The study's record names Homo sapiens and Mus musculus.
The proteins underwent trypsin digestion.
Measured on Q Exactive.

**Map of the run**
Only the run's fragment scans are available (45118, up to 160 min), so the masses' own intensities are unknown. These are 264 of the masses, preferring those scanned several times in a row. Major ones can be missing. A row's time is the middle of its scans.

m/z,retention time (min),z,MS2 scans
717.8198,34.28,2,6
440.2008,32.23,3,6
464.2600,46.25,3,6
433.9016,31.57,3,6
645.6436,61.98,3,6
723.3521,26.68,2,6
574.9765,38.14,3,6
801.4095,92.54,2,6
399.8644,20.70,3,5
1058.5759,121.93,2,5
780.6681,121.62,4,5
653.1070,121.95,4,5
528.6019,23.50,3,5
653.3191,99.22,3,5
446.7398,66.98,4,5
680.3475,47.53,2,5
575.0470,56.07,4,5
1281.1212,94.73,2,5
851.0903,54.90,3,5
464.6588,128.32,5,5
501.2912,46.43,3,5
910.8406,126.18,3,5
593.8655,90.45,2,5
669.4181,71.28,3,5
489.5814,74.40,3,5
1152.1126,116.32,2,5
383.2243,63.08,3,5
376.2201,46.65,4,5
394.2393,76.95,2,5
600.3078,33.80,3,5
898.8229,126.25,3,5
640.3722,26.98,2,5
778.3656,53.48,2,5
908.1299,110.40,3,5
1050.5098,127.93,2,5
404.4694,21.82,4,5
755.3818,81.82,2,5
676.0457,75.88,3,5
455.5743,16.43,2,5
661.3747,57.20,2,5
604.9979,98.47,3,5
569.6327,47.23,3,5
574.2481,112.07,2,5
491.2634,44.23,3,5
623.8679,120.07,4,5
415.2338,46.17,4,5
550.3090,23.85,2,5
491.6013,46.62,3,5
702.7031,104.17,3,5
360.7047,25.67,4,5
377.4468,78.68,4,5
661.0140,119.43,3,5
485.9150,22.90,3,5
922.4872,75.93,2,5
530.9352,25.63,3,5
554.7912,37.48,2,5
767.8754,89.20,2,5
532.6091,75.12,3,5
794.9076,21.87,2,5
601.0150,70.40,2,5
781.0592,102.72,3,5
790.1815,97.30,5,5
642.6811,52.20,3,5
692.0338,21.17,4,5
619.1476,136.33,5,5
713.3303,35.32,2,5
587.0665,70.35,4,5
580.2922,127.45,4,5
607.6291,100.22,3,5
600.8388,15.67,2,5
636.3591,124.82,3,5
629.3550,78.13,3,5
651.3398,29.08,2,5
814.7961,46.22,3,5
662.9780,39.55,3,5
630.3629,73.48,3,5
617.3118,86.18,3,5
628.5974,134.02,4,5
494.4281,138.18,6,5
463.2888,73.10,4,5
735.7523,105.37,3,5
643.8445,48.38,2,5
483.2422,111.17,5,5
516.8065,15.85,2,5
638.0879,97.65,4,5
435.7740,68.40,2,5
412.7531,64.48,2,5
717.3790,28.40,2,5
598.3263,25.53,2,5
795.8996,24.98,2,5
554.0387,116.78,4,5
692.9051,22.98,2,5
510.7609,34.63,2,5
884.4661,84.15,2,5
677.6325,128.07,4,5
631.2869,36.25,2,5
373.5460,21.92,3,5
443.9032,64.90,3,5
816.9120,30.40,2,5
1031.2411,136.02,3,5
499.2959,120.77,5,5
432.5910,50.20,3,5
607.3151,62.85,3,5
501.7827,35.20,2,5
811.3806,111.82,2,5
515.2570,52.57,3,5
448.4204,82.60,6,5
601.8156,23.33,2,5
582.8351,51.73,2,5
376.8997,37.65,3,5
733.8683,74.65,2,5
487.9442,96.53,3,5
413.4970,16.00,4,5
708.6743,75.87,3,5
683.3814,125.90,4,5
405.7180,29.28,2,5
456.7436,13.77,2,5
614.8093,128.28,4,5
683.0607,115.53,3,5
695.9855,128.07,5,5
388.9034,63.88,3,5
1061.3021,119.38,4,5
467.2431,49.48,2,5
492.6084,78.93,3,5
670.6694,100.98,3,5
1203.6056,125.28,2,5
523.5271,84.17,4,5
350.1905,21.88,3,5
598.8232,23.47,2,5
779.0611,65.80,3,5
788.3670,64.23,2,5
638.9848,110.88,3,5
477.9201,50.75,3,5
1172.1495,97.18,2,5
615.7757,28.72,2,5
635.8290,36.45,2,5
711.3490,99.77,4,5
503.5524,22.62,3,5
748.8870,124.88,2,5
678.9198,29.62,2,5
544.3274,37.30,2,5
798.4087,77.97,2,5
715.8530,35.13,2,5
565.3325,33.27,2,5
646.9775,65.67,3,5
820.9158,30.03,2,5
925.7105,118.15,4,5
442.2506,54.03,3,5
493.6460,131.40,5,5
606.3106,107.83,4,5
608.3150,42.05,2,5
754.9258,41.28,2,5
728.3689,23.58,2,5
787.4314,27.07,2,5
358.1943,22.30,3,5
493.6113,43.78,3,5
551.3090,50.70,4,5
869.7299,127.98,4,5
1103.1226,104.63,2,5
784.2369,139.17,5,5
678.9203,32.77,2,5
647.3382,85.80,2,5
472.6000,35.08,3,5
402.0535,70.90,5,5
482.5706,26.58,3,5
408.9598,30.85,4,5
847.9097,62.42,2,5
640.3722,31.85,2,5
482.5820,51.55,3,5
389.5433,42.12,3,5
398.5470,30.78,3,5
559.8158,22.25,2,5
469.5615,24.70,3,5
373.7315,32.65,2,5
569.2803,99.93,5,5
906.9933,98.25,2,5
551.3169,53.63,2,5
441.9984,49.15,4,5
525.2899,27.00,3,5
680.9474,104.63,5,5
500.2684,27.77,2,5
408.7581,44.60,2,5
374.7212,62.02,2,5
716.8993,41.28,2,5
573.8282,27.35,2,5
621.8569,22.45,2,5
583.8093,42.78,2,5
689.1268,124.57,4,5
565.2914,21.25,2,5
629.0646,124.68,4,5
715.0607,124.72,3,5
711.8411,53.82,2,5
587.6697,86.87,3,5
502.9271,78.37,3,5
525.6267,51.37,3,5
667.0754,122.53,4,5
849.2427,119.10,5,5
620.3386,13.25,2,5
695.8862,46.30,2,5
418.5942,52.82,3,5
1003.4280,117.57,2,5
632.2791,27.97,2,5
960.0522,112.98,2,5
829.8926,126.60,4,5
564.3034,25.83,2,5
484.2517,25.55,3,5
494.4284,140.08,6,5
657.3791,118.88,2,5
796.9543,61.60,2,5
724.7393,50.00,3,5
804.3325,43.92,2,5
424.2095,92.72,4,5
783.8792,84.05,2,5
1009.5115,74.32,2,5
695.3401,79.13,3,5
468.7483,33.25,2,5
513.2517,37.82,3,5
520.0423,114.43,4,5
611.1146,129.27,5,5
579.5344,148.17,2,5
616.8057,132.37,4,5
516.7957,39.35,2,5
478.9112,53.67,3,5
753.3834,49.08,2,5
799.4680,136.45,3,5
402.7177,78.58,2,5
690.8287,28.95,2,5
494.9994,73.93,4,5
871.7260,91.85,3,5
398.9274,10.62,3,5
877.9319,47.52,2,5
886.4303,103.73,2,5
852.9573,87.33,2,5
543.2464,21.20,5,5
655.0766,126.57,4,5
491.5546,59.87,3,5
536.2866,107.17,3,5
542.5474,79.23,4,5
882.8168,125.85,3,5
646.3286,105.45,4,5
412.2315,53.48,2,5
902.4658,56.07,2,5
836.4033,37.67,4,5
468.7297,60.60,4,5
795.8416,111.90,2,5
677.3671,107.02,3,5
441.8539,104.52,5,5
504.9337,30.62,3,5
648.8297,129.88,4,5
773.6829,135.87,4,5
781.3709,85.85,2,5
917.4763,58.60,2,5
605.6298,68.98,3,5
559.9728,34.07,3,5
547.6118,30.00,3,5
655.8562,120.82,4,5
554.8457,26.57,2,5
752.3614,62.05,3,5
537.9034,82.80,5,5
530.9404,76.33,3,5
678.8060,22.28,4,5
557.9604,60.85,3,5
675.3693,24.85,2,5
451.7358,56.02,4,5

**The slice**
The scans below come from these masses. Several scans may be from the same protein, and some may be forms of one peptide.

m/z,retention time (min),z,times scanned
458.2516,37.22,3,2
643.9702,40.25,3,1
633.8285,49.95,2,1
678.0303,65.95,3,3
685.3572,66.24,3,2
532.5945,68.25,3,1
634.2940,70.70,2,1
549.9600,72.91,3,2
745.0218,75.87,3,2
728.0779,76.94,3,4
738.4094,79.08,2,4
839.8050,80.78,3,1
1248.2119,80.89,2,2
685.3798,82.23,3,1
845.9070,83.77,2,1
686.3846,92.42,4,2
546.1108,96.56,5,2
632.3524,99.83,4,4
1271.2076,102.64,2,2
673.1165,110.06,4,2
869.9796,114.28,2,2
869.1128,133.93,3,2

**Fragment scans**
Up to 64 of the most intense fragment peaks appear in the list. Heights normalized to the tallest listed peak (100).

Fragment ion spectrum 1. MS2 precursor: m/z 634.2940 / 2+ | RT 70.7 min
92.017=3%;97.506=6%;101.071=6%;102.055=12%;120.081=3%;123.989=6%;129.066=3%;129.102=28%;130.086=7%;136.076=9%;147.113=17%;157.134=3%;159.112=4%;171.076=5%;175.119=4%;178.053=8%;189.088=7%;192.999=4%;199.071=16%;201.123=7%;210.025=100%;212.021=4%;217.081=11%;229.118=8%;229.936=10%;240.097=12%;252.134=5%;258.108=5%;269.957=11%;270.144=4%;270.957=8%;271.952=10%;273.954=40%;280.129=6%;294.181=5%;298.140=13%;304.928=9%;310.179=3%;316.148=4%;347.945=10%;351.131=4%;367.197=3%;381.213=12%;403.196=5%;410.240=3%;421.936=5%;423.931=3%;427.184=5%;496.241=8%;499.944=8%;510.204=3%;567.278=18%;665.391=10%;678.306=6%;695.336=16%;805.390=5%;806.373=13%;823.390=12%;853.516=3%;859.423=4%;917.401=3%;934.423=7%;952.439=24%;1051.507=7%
Identified fragments: y1 147.11, y2 294.18, y3 381.21, y4 496.24, y5 567.28, y6 695.34, y7 823.39, y8 952.44, y9 1051.51, b2 217.08, b3 316.15, y1-H2O 129.10, y1-NH3 130.09, y6-NH3 678.31, y7-H2O 805.39, y7-NH3 806.37, y7-H2O++ 403.20, y8-H2O 934.42, b2-H2O 199.07, b3-H2O 298.14, b4-H2O 427.18, a1 102.06, a2 189.09, Q immonium 101.07, F immonium 120.08
Best hit: ESVEQQADSFK (0.99)

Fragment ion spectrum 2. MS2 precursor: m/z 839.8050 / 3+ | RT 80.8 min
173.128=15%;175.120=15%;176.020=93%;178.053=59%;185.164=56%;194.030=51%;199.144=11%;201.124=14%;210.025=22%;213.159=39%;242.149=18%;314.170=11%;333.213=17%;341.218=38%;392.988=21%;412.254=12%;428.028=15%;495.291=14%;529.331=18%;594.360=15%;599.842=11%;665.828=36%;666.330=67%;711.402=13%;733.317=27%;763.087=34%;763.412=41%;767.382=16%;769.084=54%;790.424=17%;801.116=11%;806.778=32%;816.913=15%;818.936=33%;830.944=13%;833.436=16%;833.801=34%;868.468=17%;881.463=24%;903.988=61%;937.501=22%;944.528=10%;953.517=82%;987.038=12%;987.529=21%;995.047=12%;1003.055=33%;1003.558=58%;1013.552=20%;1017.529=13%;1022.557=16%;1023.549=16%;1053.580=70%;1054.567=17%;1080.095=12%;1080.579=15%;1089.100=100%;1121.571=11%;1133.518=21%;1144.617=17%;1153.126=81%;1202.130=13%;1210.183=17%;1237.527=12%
Identified fragments: no assignments
Best hit: unknown

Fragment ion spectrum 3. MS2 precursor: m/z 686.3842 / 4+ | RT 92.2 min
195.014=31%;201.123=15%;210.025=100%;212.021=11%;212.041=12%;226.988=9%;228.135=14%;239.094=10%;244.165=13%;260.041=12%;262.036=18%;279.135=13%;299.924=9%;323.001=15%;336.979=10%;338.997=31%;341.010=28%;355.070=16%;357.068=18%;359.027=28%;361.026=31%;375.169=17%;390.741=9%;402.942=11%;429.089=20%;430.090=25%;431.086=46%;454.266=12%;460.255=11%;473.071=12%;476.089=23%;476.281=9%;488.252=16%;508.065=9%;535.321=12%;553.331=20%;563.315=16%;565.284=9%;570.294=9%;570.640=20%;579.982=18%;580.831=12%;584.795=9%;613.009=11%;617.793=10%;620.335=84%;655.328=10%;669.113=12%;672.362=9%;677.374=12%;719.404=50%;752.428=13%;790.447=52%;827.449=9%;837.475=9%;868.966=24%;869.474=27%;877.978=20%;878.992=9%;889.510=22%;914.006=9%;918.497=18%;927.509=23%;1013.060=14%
Identified fragments: y5 476.28, y6 563.32, y7 620.34, y8 719.40, y9 790.45, y10 889.51, y13++ 580.83, y23+++ 752.43, b3 228.14, b4 375.17, b5 488.25, b16++ 827.45, b17++ 877.98, b18++ 927.51, b17-H2O++ 868.97, b18-H2O++ 918.50, a5 460.26, b17-H2O++ isotope 869.47
Best hit: GGIM(ox)LPEKSQGKVLQATVVAVGSGSKGK (0.90)

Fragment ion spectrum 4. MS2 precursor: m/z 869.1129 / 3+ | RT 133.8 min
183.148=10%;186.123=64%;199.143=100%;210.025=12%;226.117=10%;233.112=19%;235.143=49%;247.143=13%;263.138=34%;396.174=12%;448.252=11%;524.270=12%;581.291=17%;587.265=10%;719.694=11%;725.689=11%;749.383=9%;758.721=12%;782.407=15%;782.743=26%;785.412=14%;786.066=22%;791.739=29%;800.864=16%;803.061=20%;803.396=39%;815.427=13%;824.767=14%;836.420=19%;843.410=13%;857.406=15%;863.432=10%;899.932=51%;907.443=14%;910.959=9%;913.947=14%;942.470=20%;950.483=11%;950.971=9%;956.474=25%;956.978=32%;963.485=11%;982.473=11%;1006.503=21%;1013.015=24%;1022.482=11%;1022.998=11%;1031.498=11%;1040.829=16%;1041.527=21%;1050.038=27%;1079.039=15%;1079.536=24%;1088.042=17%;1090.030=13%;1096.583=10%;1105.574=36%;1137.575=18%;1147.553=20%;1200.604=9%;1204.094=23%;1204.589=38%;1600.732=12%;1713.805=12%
Identified fragments: y2 233.11, y3 396.17, y4 524.27, y5 581.29, y15++ 910.96, y18++ 1090.03, y19++ 1147.55, y20++ 1204.09, y20+++ 803.06, b2 199.14, b15++ 899.93, b16++ 956.47, b17++ 1013.02, b18++ 1041.53, b19++ 1105.57, precursor-NH3+++ 863.43, GKYV internal 448.25, y20+++ isotope 803.40, b16++ isotope 956.98, y20++ isotope 1204.59
Best hit: VVLDDKDYFLFRDGDILGKYVD (0.90)

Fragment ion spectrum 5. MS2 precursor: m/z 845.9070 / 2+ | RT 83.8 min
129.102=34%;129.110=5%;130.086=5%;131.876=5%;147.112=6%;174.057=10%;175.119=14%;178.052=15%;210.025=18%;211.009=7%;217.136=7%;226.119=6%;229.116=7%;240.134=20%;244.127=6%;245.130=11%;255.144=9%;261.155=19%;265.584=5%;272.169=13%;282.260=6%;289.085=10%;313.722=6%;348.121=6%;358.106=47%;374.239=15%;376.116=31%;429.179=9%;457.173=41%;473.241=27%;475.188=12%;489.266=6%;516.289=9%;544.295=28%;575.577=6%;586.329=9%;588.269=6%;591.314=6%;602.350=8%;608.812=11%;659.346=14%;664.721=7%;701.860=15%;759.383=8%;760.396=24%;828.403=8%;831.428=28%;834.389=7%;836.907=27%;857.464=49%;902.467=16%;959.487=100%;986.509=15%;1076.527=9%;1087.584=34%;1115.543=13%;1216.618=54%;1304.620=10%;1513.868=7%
Identified fragments: y1 175.12, y2 272.17, y4 473.24, y6 659.35, y7 760.40, y8 831.43, y9 902.47, y10 959.49, y11 1087.58, y11++ 544.30, y12 1216.62, y12++ 608.81, y14++ 701.86, y15++ 759.38, b1 174.06, b2 289.09, b3 376.12, b4 475.19, y2-NH3 255.14, b3-H2O 358.11, b4-H2O 457.17, a3 348.12, precursor-H2O++ 836.91, AAT-H2O internal 226.12, VE internal 229.12, AAT internal 244.13
Best hit: (ac)-MDSVEKGAATSVSNPR (0.99)

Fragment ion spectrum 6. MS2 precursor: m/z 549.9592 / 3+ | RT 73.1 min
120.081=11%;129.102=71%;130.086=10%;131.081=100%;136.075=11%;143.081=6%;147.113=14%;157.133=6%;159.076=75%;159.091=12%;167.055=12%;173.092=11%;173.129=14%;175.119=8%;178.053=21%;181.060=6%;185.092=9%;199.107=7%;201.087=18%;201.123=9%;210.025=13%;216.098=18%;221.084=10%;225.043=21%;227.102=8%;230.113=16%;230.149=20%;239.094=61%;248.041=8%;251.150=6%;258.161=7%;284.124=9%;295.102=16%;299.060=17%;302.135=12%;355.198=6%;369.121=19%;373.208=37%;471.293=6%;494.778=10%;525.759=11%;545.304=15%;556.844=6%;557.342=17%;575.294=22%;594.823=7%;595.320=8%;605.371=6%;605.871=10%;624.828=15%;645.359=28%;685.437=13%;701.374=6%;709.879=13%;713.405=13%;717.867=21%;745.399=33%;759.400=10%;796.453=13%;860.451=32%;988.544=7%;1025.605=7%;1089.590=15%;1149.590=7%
Identified fragments: y1 147.11, y3 373.21, y8 860.45, y9 988.54, y9++ 494.78, y10 1089.59, y10++ 545.30, y12++ 645.36, y13++ 709.88, y14++ 745.40, b2 159.08, b3 230.11, y1-H2O 129.10, y1-NH3 130.09, y3-H2O 355.20, y8-CH4SO 796.45, y13-NH3++ 701.37, a2 131.08, AET-H2O internal 284.12, AET internal 302.14
Best hit: SAAETVTKGGIM(ox)LPEK (0.99)

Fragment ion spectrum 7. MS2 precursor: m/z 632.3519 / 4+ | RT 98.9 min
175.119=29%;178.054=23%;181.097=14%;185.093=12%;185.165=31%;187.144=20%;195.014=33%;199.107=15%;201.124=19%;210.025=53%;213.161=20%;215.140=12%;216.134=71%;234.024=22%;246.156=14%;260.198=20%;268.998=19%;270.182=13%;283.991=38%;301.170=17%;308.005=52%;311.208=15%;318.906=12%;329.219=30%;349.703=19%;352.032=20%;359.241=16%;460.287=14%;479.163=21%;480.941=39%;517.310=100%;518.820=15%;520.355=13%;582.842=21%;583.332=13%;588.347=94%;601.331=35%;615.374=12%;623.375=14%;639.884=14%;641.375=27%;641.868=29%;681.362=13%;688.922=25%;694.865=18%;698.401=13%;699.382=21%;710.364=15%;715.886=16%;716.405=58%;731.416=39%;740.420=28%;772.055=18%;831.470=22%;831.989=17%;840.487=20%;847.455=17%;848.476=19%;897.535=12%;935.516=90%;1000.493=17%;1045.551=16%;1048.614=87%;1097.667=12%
Identified fragments: y1 175.12, y2 246.16, y3 359.24, y4 460.29, y5 517.31, y6 588.35, y7 716.41, y8 847.46, y10 1045.55, b2 201.12, b12++ 641.38, b16++ 840.49, y7-H2O 698.40, y7-NH3 699.38, y7-H2O++ 349.70, b16-H2O++ 831.47, a3 270.18
Best hit: SLPPHQKVPLPSLSPTMQAGTIAR (0.99)

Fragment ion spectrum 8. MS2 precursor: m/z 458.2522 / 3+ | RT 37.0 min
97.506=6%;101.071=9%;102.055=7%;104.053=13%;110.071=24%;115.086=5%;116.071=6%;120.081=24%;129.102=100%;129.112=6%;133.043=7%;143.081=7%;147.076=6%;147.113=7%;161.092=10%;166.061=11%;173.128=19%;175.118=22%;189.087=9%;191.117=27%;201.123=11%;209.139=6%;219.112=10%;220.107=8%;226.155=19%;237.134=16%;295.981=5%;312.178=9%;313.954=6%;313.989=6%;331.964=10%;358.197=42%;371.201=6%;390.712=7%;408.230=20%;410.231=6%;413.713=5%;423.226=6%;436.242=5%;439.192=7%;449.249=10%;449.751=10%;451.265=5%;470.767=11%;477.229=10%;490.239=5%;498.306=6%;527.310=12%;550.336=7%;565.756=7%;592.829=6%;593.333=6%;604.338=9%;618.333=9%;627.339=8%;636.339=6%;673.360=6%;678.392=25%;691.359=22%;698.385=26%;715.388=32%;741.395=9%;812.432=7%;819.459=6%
Identified fragments: y1 175.12, y5 604.34, y6 741.40, y6++ 371.20, y7 812.43, y8++ 470.77, y9++ 527.31, y10++ 592.83, y11++ 636.34, b2 189.09, y11-H2O++ 627.34, a2 161.09, Q immonium 101.07, M immonium 104.05, H immonium 110.07, R immonium 129.11, y10++ isotope 593.33
Best hit: TSMLKAHQVTTR (0.99)

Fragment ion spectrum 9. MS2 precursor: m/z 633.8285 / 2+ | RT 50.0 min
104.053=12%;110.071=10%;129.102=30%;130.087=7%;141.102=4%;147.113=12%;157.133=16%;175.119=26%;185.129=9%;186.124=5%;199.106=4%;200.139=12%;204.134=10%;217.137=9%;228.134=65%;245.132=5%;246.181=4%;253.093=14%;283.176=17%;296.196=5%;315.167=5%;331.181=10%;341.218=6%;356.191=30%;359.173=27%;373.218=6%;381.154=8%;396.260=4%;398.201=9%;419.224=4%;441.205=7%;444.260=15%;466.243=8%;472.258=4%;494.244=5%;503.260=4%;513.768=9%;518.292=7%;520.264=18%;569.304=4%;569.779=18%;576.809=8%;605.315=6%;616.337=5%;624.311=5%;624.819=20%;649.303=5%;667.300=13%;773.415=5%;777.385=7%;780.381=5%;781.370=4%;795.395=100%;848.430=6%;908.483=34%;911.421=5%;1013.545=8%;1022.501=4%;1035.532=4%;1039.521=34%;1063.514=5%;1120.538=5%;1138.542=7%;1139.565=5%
Identified fragments: y1 147.11, y2 204.13, y4 419.22, y7 795.40, y7++ 398.20, y8 908.48, y9 1039.52, y9++ 520.26, y10++ 576.81, y11++ 605.32, b3 228.13, b4 359.17, b5 472.26, b6 569.30, b8 848.43, b10 1063.51, b11 1120.54, y1-H2O 129.10, y1-NH3 130.09, y2-H2O 186.12, y3-NH3 315.17, y7-H2O 777.39, y9-NH3 1022.50, a3 200.14, a4 331.18, a5 444.26, precursor-H2O++ 624.82, IM-CO internal 217.14, IM internal 245.13, M immonium 104.05
Best hit: GGIMLPEKSQGK plus a sodium ion in place of a proton (+21.982 Da), site not determined (0.90)

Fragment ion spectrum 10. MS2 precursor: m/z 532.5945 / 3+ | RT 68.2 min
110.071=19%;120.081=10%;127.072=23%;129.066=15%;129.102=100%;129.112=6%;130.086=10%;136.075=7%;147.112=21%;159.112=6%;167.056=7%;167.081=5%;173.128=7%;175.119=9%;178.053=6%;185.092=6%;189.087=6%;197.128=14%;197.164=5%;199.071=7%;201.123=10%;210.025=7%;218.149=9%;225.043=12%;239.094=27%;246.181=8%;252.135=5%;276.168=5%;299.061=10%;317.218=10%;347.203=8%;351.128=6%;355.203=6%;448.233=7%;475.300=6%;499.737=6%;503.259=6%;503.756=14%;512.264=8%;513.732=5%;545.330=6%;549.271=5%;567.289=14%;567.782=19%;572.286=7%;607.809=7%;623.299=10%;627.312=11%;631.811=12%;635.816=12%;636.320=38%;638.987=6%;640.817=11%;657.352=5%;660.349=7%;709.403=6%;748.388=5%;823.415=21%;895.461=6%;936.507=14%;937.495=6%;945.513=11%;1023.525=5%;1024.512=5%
Relative to scan 1, the neutral mass is about 328.19 Da heavier. Shifted by that mass: scan 1's y1 to 475.30 (y4 here), y3 to 709.40 (y6 here), y5 to 895.46 (y8 here), y6 to 1023.53 (y9 here).
Identified fragments: y1 175.12, y2 276.17, y3 347.20, y4 475.30, y6 709.40, y6++ 355.20, y8 895.46, y8++ 448.23, y9 1023.53, y9++ 512.26, y11++ 640.82, y9-H2O++ 503.26, y9-NH3++ 503.76, y10-H2O++ 567.29, y10-NH3++ 567.78, y11-H2O++ 631.81, b2-H2O 199.07, a2 189.09, F immonium 120.08
Best hit: ESVEQQADSFKATR (0.99)

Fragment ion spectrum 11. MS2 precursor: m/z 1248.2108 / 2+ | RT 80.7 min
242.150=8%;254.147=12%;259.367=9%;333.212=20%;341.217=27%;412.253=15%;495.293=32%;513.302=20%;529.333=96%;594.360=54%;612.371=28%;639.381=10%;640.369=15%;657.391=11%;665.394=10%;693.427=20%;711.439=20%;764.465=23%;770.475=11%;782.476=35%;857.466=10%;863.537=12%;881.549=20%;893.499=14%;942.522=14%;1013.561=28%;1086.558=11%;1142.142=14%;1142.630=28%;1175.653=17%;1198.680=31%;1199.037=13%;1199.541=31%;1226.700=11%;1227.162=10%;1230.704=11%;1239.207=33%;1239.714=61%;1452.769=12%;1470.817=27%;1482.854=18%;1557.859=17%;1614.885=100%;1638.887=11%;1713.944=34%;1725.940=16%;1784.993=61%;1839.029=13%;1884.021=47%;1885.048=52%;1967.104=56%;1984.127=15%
Identified fragments: y3 333.21, y5 529.33, y6 657.39, y7 770.48, y10 1013.56, y12 1198.68, y15 1470.82, y16 1557.86, y17 1614.89, y18 1713.94, y18++ 857.47, y19 1784.99, y20 1884.02, y20++ 942.52, y24++ 1142.14, b3 341.22, b4 412.25, b5 513.30, b6 612.37, b7 711.44, b8 782.48, b9 881.55, b16 1482.85, b19 1725.94, b20 1839.03, b21 1967.10, y6-H2O 639.38, y6-NH3 640.37, b5-H2O 495.29, b6-H2O 594.36, b7-H2O 693.43, b8-H2O 764.47, b9-H2O 863.54, precursor-H2O++ 1239.21, precursor-NH3++ 1239.71, LQ internal 242.15
Best hit: VLQATVVAVGSGSKGKGGEIQPVSVK (0.99)

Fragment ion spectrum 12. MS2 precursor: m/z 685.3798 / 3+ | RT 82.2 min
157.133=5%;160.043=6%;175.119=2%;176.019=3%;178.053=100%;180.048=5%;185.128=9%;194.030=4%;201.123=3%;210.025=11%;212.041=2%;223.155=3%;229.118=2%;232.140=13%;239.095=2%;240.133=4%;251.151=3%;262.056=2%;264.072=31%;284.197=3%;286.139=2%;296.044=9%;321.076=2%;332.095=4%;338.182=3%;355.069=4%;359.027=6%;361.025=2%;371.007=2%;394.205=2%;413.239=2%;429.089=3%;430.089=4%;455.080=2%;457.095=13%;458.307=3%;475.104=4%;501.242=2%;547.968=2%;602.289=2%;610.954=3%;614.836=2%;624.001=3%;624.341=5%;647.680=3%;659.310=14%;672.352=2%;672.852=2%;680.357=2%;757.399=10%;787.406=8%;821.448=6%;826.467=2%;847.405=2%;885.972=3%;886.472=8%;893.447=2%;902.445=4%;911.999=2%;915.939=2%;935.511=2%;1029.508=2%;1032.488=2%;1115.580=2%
Identified fragments: y1 175.12, y2 232.14, y5 501.24, y6 602.29, y7 659.31, y8 787.41, y8++ 394.21, y9 886.47, y11 1115.58, y12++ 614.84, y13++ 672.35, y15++ 757.40, y16++ 821.45, y17++ 885.97, y18++ 935.51, y18+++ 624.00, y19+++ 647.68, b2 185.13, b3 284.20, b4 413.24, b8 826.47, b18++ 912.00, a2 157.13, GID internal 286.14, y18+++ isotope 624.34, y13++ isotope 672.85
Best hit: LAVEKGIDLTQVKGTGPDGR (0.99)

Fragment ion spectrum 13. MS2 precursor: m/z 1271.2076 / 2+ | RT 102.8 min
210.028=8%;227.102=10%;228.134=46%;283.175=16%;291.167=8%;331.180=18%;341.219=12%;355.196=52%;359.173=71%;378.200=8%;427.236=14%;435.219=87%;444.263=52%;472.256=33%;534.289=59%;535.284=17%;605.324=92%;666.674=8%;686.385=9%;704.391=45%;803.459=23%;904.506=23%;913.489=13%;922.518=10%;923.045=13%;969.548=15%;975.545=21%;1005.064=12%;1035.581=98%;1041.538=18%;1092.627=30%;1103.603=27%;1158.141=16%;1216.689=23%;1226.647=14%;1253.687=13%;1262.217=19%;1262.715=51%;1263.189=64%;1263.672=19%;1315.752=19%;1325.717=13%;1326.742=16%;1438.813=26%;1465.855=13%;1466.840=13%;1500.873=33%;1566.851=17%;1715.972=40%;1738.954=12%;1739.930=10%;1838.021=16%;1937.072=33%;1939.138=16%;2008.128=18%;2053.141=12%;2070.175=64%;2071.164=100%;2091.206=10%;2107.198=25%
Against scan 9, the neutral mass is about 1274.76 Da heavier. Recurring here: that scan's b3, b4 and b5. Moved by the same mass, divided by the ion's charge: scan 9's y7 to 2070.18 (y21 here), y7++ to 1035.58 (y21++ here).
Identified fragments: y3 291.17, y4 378.20, y5 435.22, y6 534.29, y7 605.32, y8 704.39, y9 803.46, y10 904.51, y11 975.55, y12 1103.60, y13 1216.69, y14 1315.75, y16 1500.87, y18 1715.97, y19++ 922.52, y21 2070.18, y21++ 1035.58, b3 228.13, b4 359.17, b5 472.26, b9 913.49, b10 1041.54, b12 1226.65, b13 1325.72, b14 1438.81, b15 1566.85, b17 1738.95, b18 1838.02, b19 1937.07, b20 2008.13, b21 2107.20, y8-H2O 686.39, y21-NH3 2053.14, a4 331.18, a5 444.26, precursor-H2O++ 1262.22, PE internal 227.10, VLQ internal 341.22, PEK internal 355.20, precursor-H2O++ isotope 1262.72, y21 isotope 2071.16
Best hit: GGIMLPEKSQGKVLQATVVAVGSGSK (0.99)

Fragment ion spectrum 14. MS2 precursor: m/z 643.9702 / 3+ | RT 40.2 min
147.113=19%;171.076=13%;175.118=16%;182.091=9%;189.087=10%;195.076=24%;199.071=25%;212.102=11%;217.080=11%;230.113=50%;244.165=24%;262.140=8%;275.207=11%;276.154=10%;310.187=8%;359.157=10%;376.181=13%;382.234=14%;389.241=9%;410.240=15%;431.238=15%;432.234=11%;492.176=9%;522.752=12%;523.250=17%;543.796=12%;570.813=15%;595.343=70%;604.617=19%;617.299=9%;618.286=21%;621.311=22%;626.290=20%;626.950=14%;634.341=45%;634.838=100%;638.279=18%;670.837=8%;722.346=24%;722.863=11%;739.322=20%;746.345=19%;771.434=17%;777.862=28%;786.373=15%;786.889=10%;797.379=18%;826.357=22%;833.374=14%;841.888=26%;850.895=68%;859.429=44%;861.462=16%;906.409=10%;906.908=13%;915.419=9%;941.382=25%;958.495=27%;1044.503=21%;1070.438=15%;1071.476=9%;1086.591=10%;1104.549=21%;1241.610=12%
Identified fragments: y1 147.11, y2 276.15, y3 389.24, y7 861.46, y7++ 431.24, y9 1104.55, y10 1241.61, y10++ 621.31, y11++ 670.84, y12++ 722.35, y13++ 786.37, y14++ 850.90, b2 230.11, b3 359.16, b7 826.36, y13-NH3++ 777.86, y14-H2O++ 841.89, y15-NH3++ 906.41, b2-H2O 212.10, y15-NH3++ isotope 906.91
Best hit: TQEQCVHNETKNELEK (0.99)

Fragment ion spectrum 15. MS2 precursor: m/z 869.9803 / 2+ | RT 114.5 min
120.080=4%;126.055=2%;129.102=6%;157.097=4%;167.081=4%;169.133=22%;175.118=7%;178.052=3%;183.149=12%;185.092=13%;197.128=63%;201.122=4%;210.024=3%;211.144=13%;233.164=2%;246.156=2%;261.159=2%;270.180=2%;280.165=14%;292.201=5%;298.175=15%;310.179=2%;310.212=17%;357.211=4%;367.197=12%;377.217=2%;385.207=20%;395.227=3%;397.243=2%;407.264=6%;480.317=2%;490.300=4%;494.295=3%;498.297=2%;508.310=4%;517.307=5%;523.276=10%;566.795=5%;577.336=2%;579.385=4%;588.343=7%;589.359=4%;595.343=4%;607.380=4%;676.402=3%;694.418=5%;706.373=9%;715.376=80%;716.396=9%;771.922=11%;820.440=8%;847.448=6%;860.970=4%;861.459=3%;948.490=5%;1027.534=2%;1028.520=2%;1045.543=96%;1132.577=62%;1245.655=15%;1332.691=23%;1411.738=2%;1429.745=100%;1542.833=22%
Compared with scan 7, this peptide measures about 787.43 Da lighter. Shared peaks include scan 7's y1, y2, y5, y6, y7, y8 and y10.
Identified fragments: y1 175.12, y2 246.16, y5 517.31, y6 588.34, y7 716.40, y8 847.45, y9 948.49, y10 1045.54, y10++ 523.28, y11 1132.58, y11++ 566.80, y12 1245.66, y13 1332.69, y14 1429.75, y14++ 715.38, y15 1542.83, y15++ 771.92, y16++ 820.44, b2 197.13, b3 310.21, b4 407.26, b5 494.30, b6 607.38, b7 694.42, y10-H2O 1027.53, y10-NH3 1028.52, y14-H2O 1411.74, y14-H2O++ 706.37, b3-H2O 292.20, b7-H2O 676.40, a2 169.13, a6 579.39, precursor-H2O++ 860.97, precursor-NH3++ 861.46, PS-CO internal 157.10, PS-H2O internal 167.08, PL-CO internal 183.15, PS internal 185.09, SL internal 201.12, PL internal 211.14, LPS-H2O internal 280.17, LPS internal 298.18, PSLS internal 385.21, PLPS internal 395.23, PLPSL internal 508.31, PLPSLS internal 595.34
Best hit: VPLPSLSPTMQAGTIAR (0.99)

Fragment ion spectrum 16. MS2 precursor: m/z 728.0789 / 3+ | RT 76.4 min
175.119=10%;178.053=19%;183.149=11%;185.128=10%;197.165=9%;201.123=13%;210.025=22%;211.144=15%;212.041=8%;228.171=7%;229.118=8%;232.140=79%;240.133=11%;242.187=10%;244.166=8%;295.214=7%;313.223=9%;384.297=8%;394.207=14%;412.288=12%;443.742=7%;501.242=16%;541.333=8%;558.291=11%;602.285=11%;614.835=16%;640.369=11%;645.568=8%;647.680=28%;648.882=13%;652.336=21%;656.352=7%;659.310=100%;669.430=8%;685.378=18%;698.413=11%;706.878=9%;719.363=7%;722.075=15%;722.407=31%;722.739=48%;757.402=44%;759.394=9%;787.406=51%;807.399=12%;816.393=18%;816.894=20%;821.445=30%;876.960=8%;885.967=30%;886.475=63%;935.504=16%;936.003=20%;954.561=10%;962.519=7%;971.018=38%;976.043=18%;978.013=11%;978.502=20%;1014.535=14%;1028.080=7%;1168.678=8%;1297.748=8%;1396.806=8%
Relative to scan 12, this peptide measures about 128.10 Da heavier. Recurring here: scan 12's y8++, y9, y12++, y15++, y16++, y17++, y18++ and y19+++. Shifted by that mass, divided by the ion's charge: that scan's b2 to 313.22 (b3 here), b3 to 412.29 (b4 here), b4 to 541.33 (b5 here), b8 to 954.56 (b9 here), b18++ to 976.04 (b19++ here).
Identified fragments: y1 175.12, y2 232.14, y5 501.24, y6 602.29, y7 659.31, y8 787.41, y8++ 394.21, y9 886.48, y9++ 443.74, y10 1014.54, y11++ 558.29, y12++ 614.84, y15++ 757.40, y16++ 821.45, y17++ 885.97, y18++ 935.50, y19++ 971.02, y19+++ 647.68, y20+++ 685.38, b2 242.19, b3 313.22, b4 412.29, b5 541.33, b6 669.43, b9 954.56, b11 1168.68, b12++ 648.88, b13++ 698.41, b19++ 976.04, y17-H2O++ 876.96, y19-NH3++ 962.52, b3-H2O 295.21, b12-NH3++ 640.37, a4 384.30, precursor-H2O+++ 722.08, precursor-NH3+++ 722.41, LA internal 185.13, VE-CO internal 201.12, VK internal 228.17, VE internal 229.12, precursor-NH3+++ isotope 722.74, y18++ isotope 936.00
Best hit: KLAVEKGIDLTQVKGTGPDGR (0.99)

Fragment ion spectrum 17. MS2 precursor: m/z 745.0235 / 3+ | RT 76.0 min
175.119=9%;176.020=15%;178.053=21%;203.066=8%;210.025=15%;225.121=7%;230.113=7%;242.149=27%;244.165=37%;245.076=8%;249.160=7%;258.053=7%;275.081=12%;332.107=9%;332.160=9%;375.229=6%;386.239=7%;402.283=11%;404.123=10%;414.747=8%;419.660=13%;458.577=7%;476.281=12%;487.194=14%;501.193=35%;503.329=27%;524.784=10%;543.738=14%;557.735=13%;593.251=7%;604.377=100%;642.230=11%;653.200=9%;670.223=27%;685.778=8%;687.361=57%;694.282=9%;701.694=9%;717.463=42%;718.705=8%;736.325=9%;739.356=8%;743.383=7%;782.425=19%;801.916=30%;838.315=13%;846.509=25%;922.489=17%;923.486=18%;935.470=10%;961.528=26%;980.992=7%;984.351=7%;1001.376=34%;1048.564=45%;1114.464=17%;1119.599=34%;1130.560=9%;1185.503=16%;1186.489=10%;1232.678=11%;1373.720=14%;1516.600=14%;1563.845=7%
Identified fragments: y3 402.28, y4 503.33, y5 604.38, y6 717.46, y7 846.51, y8 961.53, y9 1048.56, y9++ 524.78, y10 1119.60, y11 1232.68, y14 1563.85, y14++ 782.43, b2 275.08, b3 404.12, b5 670.22, b7 838.32, b7++ 419.66, b8 1001.38, b8++ 501.19, b9 1114.46, b9++ 557.74, b10 1185.50, b10++ 593.25, b12++ 694.28, b13 1516.60, y7-H2O++ 414.75, b2-NH3 258.05, b5-NH3 653.20, b8-NH3 984.35, a5 642.23, SD internal 203.07, DE internal 245.08, SDE internal 332.11, PAY internal 332.16
Best hit: C(cam)NEEHPAYLASDEITTVRK (0.99)

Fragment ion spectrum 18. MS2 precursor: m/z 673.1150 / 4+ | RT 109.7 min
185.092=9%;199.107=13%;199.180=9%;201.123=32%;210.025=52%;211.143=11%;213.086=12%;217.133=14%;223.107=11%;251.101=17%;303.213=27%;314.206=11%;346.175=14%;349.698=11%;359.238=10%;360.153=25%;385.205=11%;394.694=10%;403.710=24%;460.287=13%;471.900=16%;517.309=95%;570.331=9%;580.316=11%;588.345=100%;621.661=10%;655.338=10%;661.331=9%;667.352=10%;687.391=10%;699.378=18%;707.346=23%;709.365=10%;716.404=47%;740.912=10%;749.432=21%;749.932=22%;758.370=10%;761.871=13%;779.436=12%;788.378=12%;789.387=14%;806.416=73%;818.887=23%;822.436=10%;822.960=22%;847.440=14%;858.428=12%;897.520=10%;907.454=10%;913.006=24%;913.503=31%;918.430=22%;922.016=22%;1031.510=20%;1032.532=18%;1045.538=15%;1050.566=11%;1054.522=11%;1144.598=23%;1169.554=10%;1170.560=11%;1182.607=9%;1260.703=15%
Relative to scan 7, this peptide measures about 163.05 Da heavier. The peaks in common include that scan's y3, y4, y5, y6, y7, y8 and y10. Moved by the same mass, divided by the ion's charge: that scan's b16++ to 922.02 (b17++ here).
Identified fragments: y3 359.24, y4 460.29, y5 517.31, y6 588.35, y7 716.40, y8 847.44, y10 1045.54, b2 251.10, b9 1050.57, b11 1260.70, b14++ 779.44, b15++ 822.96, b17++ 922.02, y6-H2O 570.33, y7-NH3 699.38, y7-H2O++ 349.70, b3-H2O 346.18, b17-H2O++ 913.01, b17-NH3++ 913.50, a2 223.11, PS internal 185.09, PT internal 199.11, SL internal 201.12, LP internal 211.14, PSLS internal 385.21, PPHQKV internal 687.39
Best hit: YSLPPHQKVPLPSLSPTMQAGTIAR (0.90)

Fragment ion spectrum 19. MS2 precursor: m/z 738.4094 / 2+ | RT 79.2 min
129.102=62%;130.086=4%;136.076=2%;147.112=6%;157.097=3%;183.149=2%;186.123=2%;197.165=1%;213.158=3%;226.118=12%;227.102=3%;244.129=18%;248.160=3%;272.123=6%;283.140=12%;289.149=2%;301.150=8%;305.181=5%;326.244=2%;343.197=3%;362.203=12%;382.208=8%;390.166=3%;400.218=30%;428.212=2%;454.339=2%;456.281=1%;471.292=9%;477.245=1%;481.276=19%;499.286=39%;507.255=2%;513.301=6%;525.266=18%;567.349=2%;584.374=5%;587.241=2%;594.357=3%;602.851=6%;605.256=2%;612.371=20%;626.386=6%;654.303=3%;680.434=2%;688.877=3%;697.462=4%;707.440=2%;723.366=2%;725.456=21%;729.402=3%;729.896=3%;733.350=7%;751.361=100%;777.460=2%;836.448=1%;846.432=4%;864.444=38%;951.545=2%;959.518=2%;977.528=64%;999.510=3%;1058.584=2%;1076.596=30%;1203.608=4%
Identified fragments: y1 147.11, y2 248.16, y3 305.18, y4 362.20, y5 525.27, y6 654.30, y7 751.36, y8 864.44, y9 977.53, y10 1076.60, y11++ 602.85, y13++ 688.88, b2 157.10, b3 272.12, b4 400.22, b5 499.29, b6 612.37, b7 725.46, b9 951.55, y1-NH3 130.09, y5-H2O 507.26, y7-H2O 733.35, y8-H2O 846.43, y9-H2O 959.52, y10-H2O 1058.58, b4-H2O 382.21, b5-H2O 481.28, b6-H2O 594.36, b7-H2O 707.44, a2 129.10, a3 244.13, a5 471.29, a6 584.37, a7 697.46, precursor-H2O++ 729.40, precursor-NH3++ 729.90, VL internal 213.16, PE internal 227.10, GDK internal 301.15, VLL internal 326.24, DKV internal 343.20, PEY internal 390.17, KVLL internal 454.34, DKVL internal 456.28, PEYGGT internal 605.26, Y immonium 136.08
Best hit: VGDKVLLPEYGGTK (0.99)

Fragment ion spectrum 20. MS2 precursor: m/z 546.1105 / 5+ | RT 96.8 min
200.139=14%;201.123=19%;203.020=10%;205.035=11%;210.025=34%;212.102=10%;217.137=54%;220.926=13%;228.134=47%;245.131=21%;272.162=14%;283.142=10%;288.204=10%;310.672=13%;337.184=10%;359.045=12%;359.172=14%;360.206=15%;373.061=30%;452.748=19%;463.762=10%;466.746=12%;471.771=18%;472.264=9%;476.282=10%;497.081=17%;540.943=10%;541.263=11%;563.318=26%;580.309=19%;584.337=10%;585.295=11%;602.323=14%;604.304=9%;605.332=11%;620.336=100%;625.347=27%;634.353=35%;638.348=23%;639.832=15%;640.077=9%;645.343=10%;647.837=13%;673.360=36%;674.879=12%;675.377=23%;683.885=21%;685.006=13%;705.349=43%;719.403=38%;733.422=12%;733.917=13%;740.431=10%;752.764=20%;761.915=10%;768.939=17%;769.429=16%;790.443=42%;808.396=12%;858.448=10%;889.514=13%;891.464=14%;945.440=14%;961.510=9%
Against scan 3, the neutral mass is about 15.99 Da lighter. The peaks in common include that scan's b3, y5, y6, y7, y8, y9 and y10. Moved by the same mass: that scan's b4 to 359.17, b5 to 472.26.
Identified fragments: y5 476.28, y6 563.32, y7 620.34, y7++ 310.67, y8 719.40, y8++ 360.21, y9 790.44, y10 889.51, b3 228.13, b4 359.17, b5 472.26, y7-H2O 602.32, b11-NH3++ 541.26, a3 200.14, ATV internal 272.16
Best hit: GGIMLPEKSQGKVLQATVVAVGSGSKGK (0.90)

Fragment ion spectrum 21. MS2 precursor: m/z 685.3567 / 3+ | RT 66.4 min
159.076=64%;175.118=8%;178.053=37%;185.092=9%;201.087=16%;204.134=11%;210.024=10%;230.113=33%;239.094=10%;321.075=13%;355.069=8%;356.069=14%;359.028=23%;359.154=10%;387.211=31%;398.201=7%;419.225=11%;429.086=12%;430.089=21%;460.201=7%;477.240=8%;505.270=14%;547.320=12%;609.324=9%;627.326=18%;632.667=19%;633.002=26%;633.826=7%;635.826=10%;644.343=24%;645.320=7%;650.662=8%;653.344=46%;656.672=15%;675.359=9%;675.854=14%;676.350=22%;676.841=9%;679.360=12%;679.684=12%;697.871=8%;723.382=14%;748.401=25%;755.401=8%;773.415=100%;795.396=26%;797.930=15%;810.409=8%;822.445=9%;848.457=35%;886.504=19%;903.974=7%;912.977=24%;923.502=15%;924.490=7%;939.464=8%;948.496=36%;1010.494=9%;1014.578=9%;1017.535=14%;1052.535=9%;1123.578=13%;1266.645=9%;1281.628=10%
Identified fragments: no assignments
Best hit: no confident match

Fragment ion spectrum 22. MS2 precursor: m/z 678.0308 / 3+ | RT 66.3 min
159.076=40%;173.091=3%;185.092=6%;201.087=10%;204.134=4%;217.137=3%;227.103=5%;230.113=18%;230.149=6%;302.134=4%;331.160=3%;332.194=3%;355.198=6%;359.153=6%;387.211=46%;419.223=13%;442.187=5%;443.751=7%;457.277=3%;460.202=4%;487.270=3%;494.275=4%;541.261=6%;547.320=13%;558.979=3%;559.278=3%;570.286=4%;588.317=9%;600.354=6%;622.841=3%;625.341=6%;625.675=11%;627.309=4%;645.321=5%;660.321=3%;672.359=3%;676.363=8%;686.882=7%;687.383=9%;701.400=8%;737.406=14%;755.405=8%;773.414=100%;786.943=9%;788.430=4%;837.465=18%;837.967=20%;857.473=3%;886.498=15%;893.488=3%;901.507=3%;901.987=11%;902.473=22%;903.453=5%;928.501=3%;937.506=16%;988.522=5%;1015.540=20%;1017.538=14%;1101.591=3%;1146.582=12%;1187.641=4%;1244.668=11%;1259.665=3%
Against scan 6, this peptide measures about 384.21 Da heavier. Recurring here: scan 6's b2 and b3. Shifted by that mass, divided by the ion's charge: that scan's y8 to 1244.67 (y12 here), y9++ to 686.88 (y13++ here), y10++ to 737.41 (y14++ here), y12++ to 837.47 (y16++ here), y13++ to 901.99 (y17++ here).
Identified fragments: y2 204.13, y3 332.19, y4 419.22, y5 547.32, y6 676.36, y7 773.41, y7++ 387.21, y8 886.50, y8++ 443.75, y9 1017.54, y11 1187.64, y12 1244.67, y12++ 622.84, y13++ 686.88, y14++ 737.41, y15++ 786.94, y16++ 837.47, y17++ 901.99, y18++ 937.51, y18+++ 625.34, b2 159.08, b3 230.11, b4 359.15, b5 460.20, b6 559.28, b7 660.32, b11 1015.54, b12 1146.58, b13 1259.67, y7-H2O 755.41, y18-H2O++ 928.50, b5-H2O 442.19, b6-H2O 541.26, a4 331.16, precursor-NH3+++ 672.36, AE-CO internal 173.09, AE internal 201.09, PE internal 227.10, TK internal 230.15, AET internal 302.13, PEK internal 355.20, PEKSQ internal 570.29, PEKSQG internal 627.31, y18+++ isotope 625.68, y13++ isotope 687.38, y16++ isotope 837.97
Best hit: SAAETVTKGGIMLPEKSQGK (0.99)

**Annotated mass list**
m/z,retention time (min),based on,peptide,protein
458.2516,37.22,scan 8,TSMLKAHQVTTR,OPA1
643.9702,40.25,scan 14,TQEQCVHNETKNELEK,OPA1
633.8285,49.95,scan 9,GGIMLPEKSQGK with a sodium ion in place of a proton (+21.982 Da) (unlocalised),HSPE1
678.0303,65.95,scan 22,SAAETVTKGGIMLPEKSQGK,HSPE1
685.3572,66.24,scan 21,not assigned,-
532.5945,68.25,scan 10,ESVEQQADSFKATR,OPA1
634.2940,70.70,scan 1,ESVEQQADSFK,OPA1
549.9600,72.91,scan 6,SAAETVTKGGIM(ox)LPEK,HSPE1
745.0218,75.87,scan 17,C(cam)NEEHPAYLASDEITTVRK,OPA1
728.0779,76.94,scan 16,KLAVEKGIDLTQVKGTGPDGR,DLAT
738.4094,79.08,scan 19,VGDKVLLPEYGGTK,HSPE1
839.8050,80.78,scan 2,not assigned,-
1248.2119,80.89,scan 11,VLQATVVAVGSGSKGKGGEIQPVSVK,HSPE1
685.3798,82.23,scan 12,LAVEKGIDLTQVKGTGPDGR,DLAT
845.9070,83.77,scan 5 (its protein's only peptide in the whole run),(ac)-MDSVEKGAATSVSNPR,CMAS (rests on one peptide)
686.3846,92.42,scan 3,GGIM(ox)LPEKSQGKVLQATVVAVGSGSKGK,HSPE1
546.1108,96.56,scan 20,GGIMLPEKSQGKVLQATVVAVGSGSKGK,HSPE1
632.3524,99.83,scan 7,SLPPHQKVPLPSLSPTMQAGTIAR,DLAT
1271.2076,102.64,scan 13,GGIMLPEKSQGKVLQATVVAVGSGSK,HSPE1
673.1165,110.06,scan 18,YSLPPHQKVPLPSLSPTMQAGTIAR,DLAT
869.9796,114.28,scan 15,VPLPSLSPTMQAGTIAR,DLAT
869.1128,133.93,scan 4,VVLDDKDYFLFRDGDILGKYVD,HSPE1

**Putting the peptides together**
- Scans 1, 8, 10, 14 and 17: 5 peptides of Dynamin-like GTPase OPA1, mitochondrial (OPA1, O60313). These scans cover residues 531-542, 558-571, 782-797 and 801-819 of its 960 residues.
- Scans 3, 4, 6, 9, 11, 13, 19, 20 and 22: 8 peptides of 10 kDa heat shock protein, mitochondrial (HSPE1, P61604). These scans cover residues 21-102 of its 102 residues.
- Scans 7, 12, 15, 16 and 18: 5 peptides of Dihydrolipoyllysine-residue acetyltransferase component of pyruvate dehydrogenase complex, mitochondrial (DLAT, P10515). These scans cover residues 86-110 and 363-383 of its 647 residues.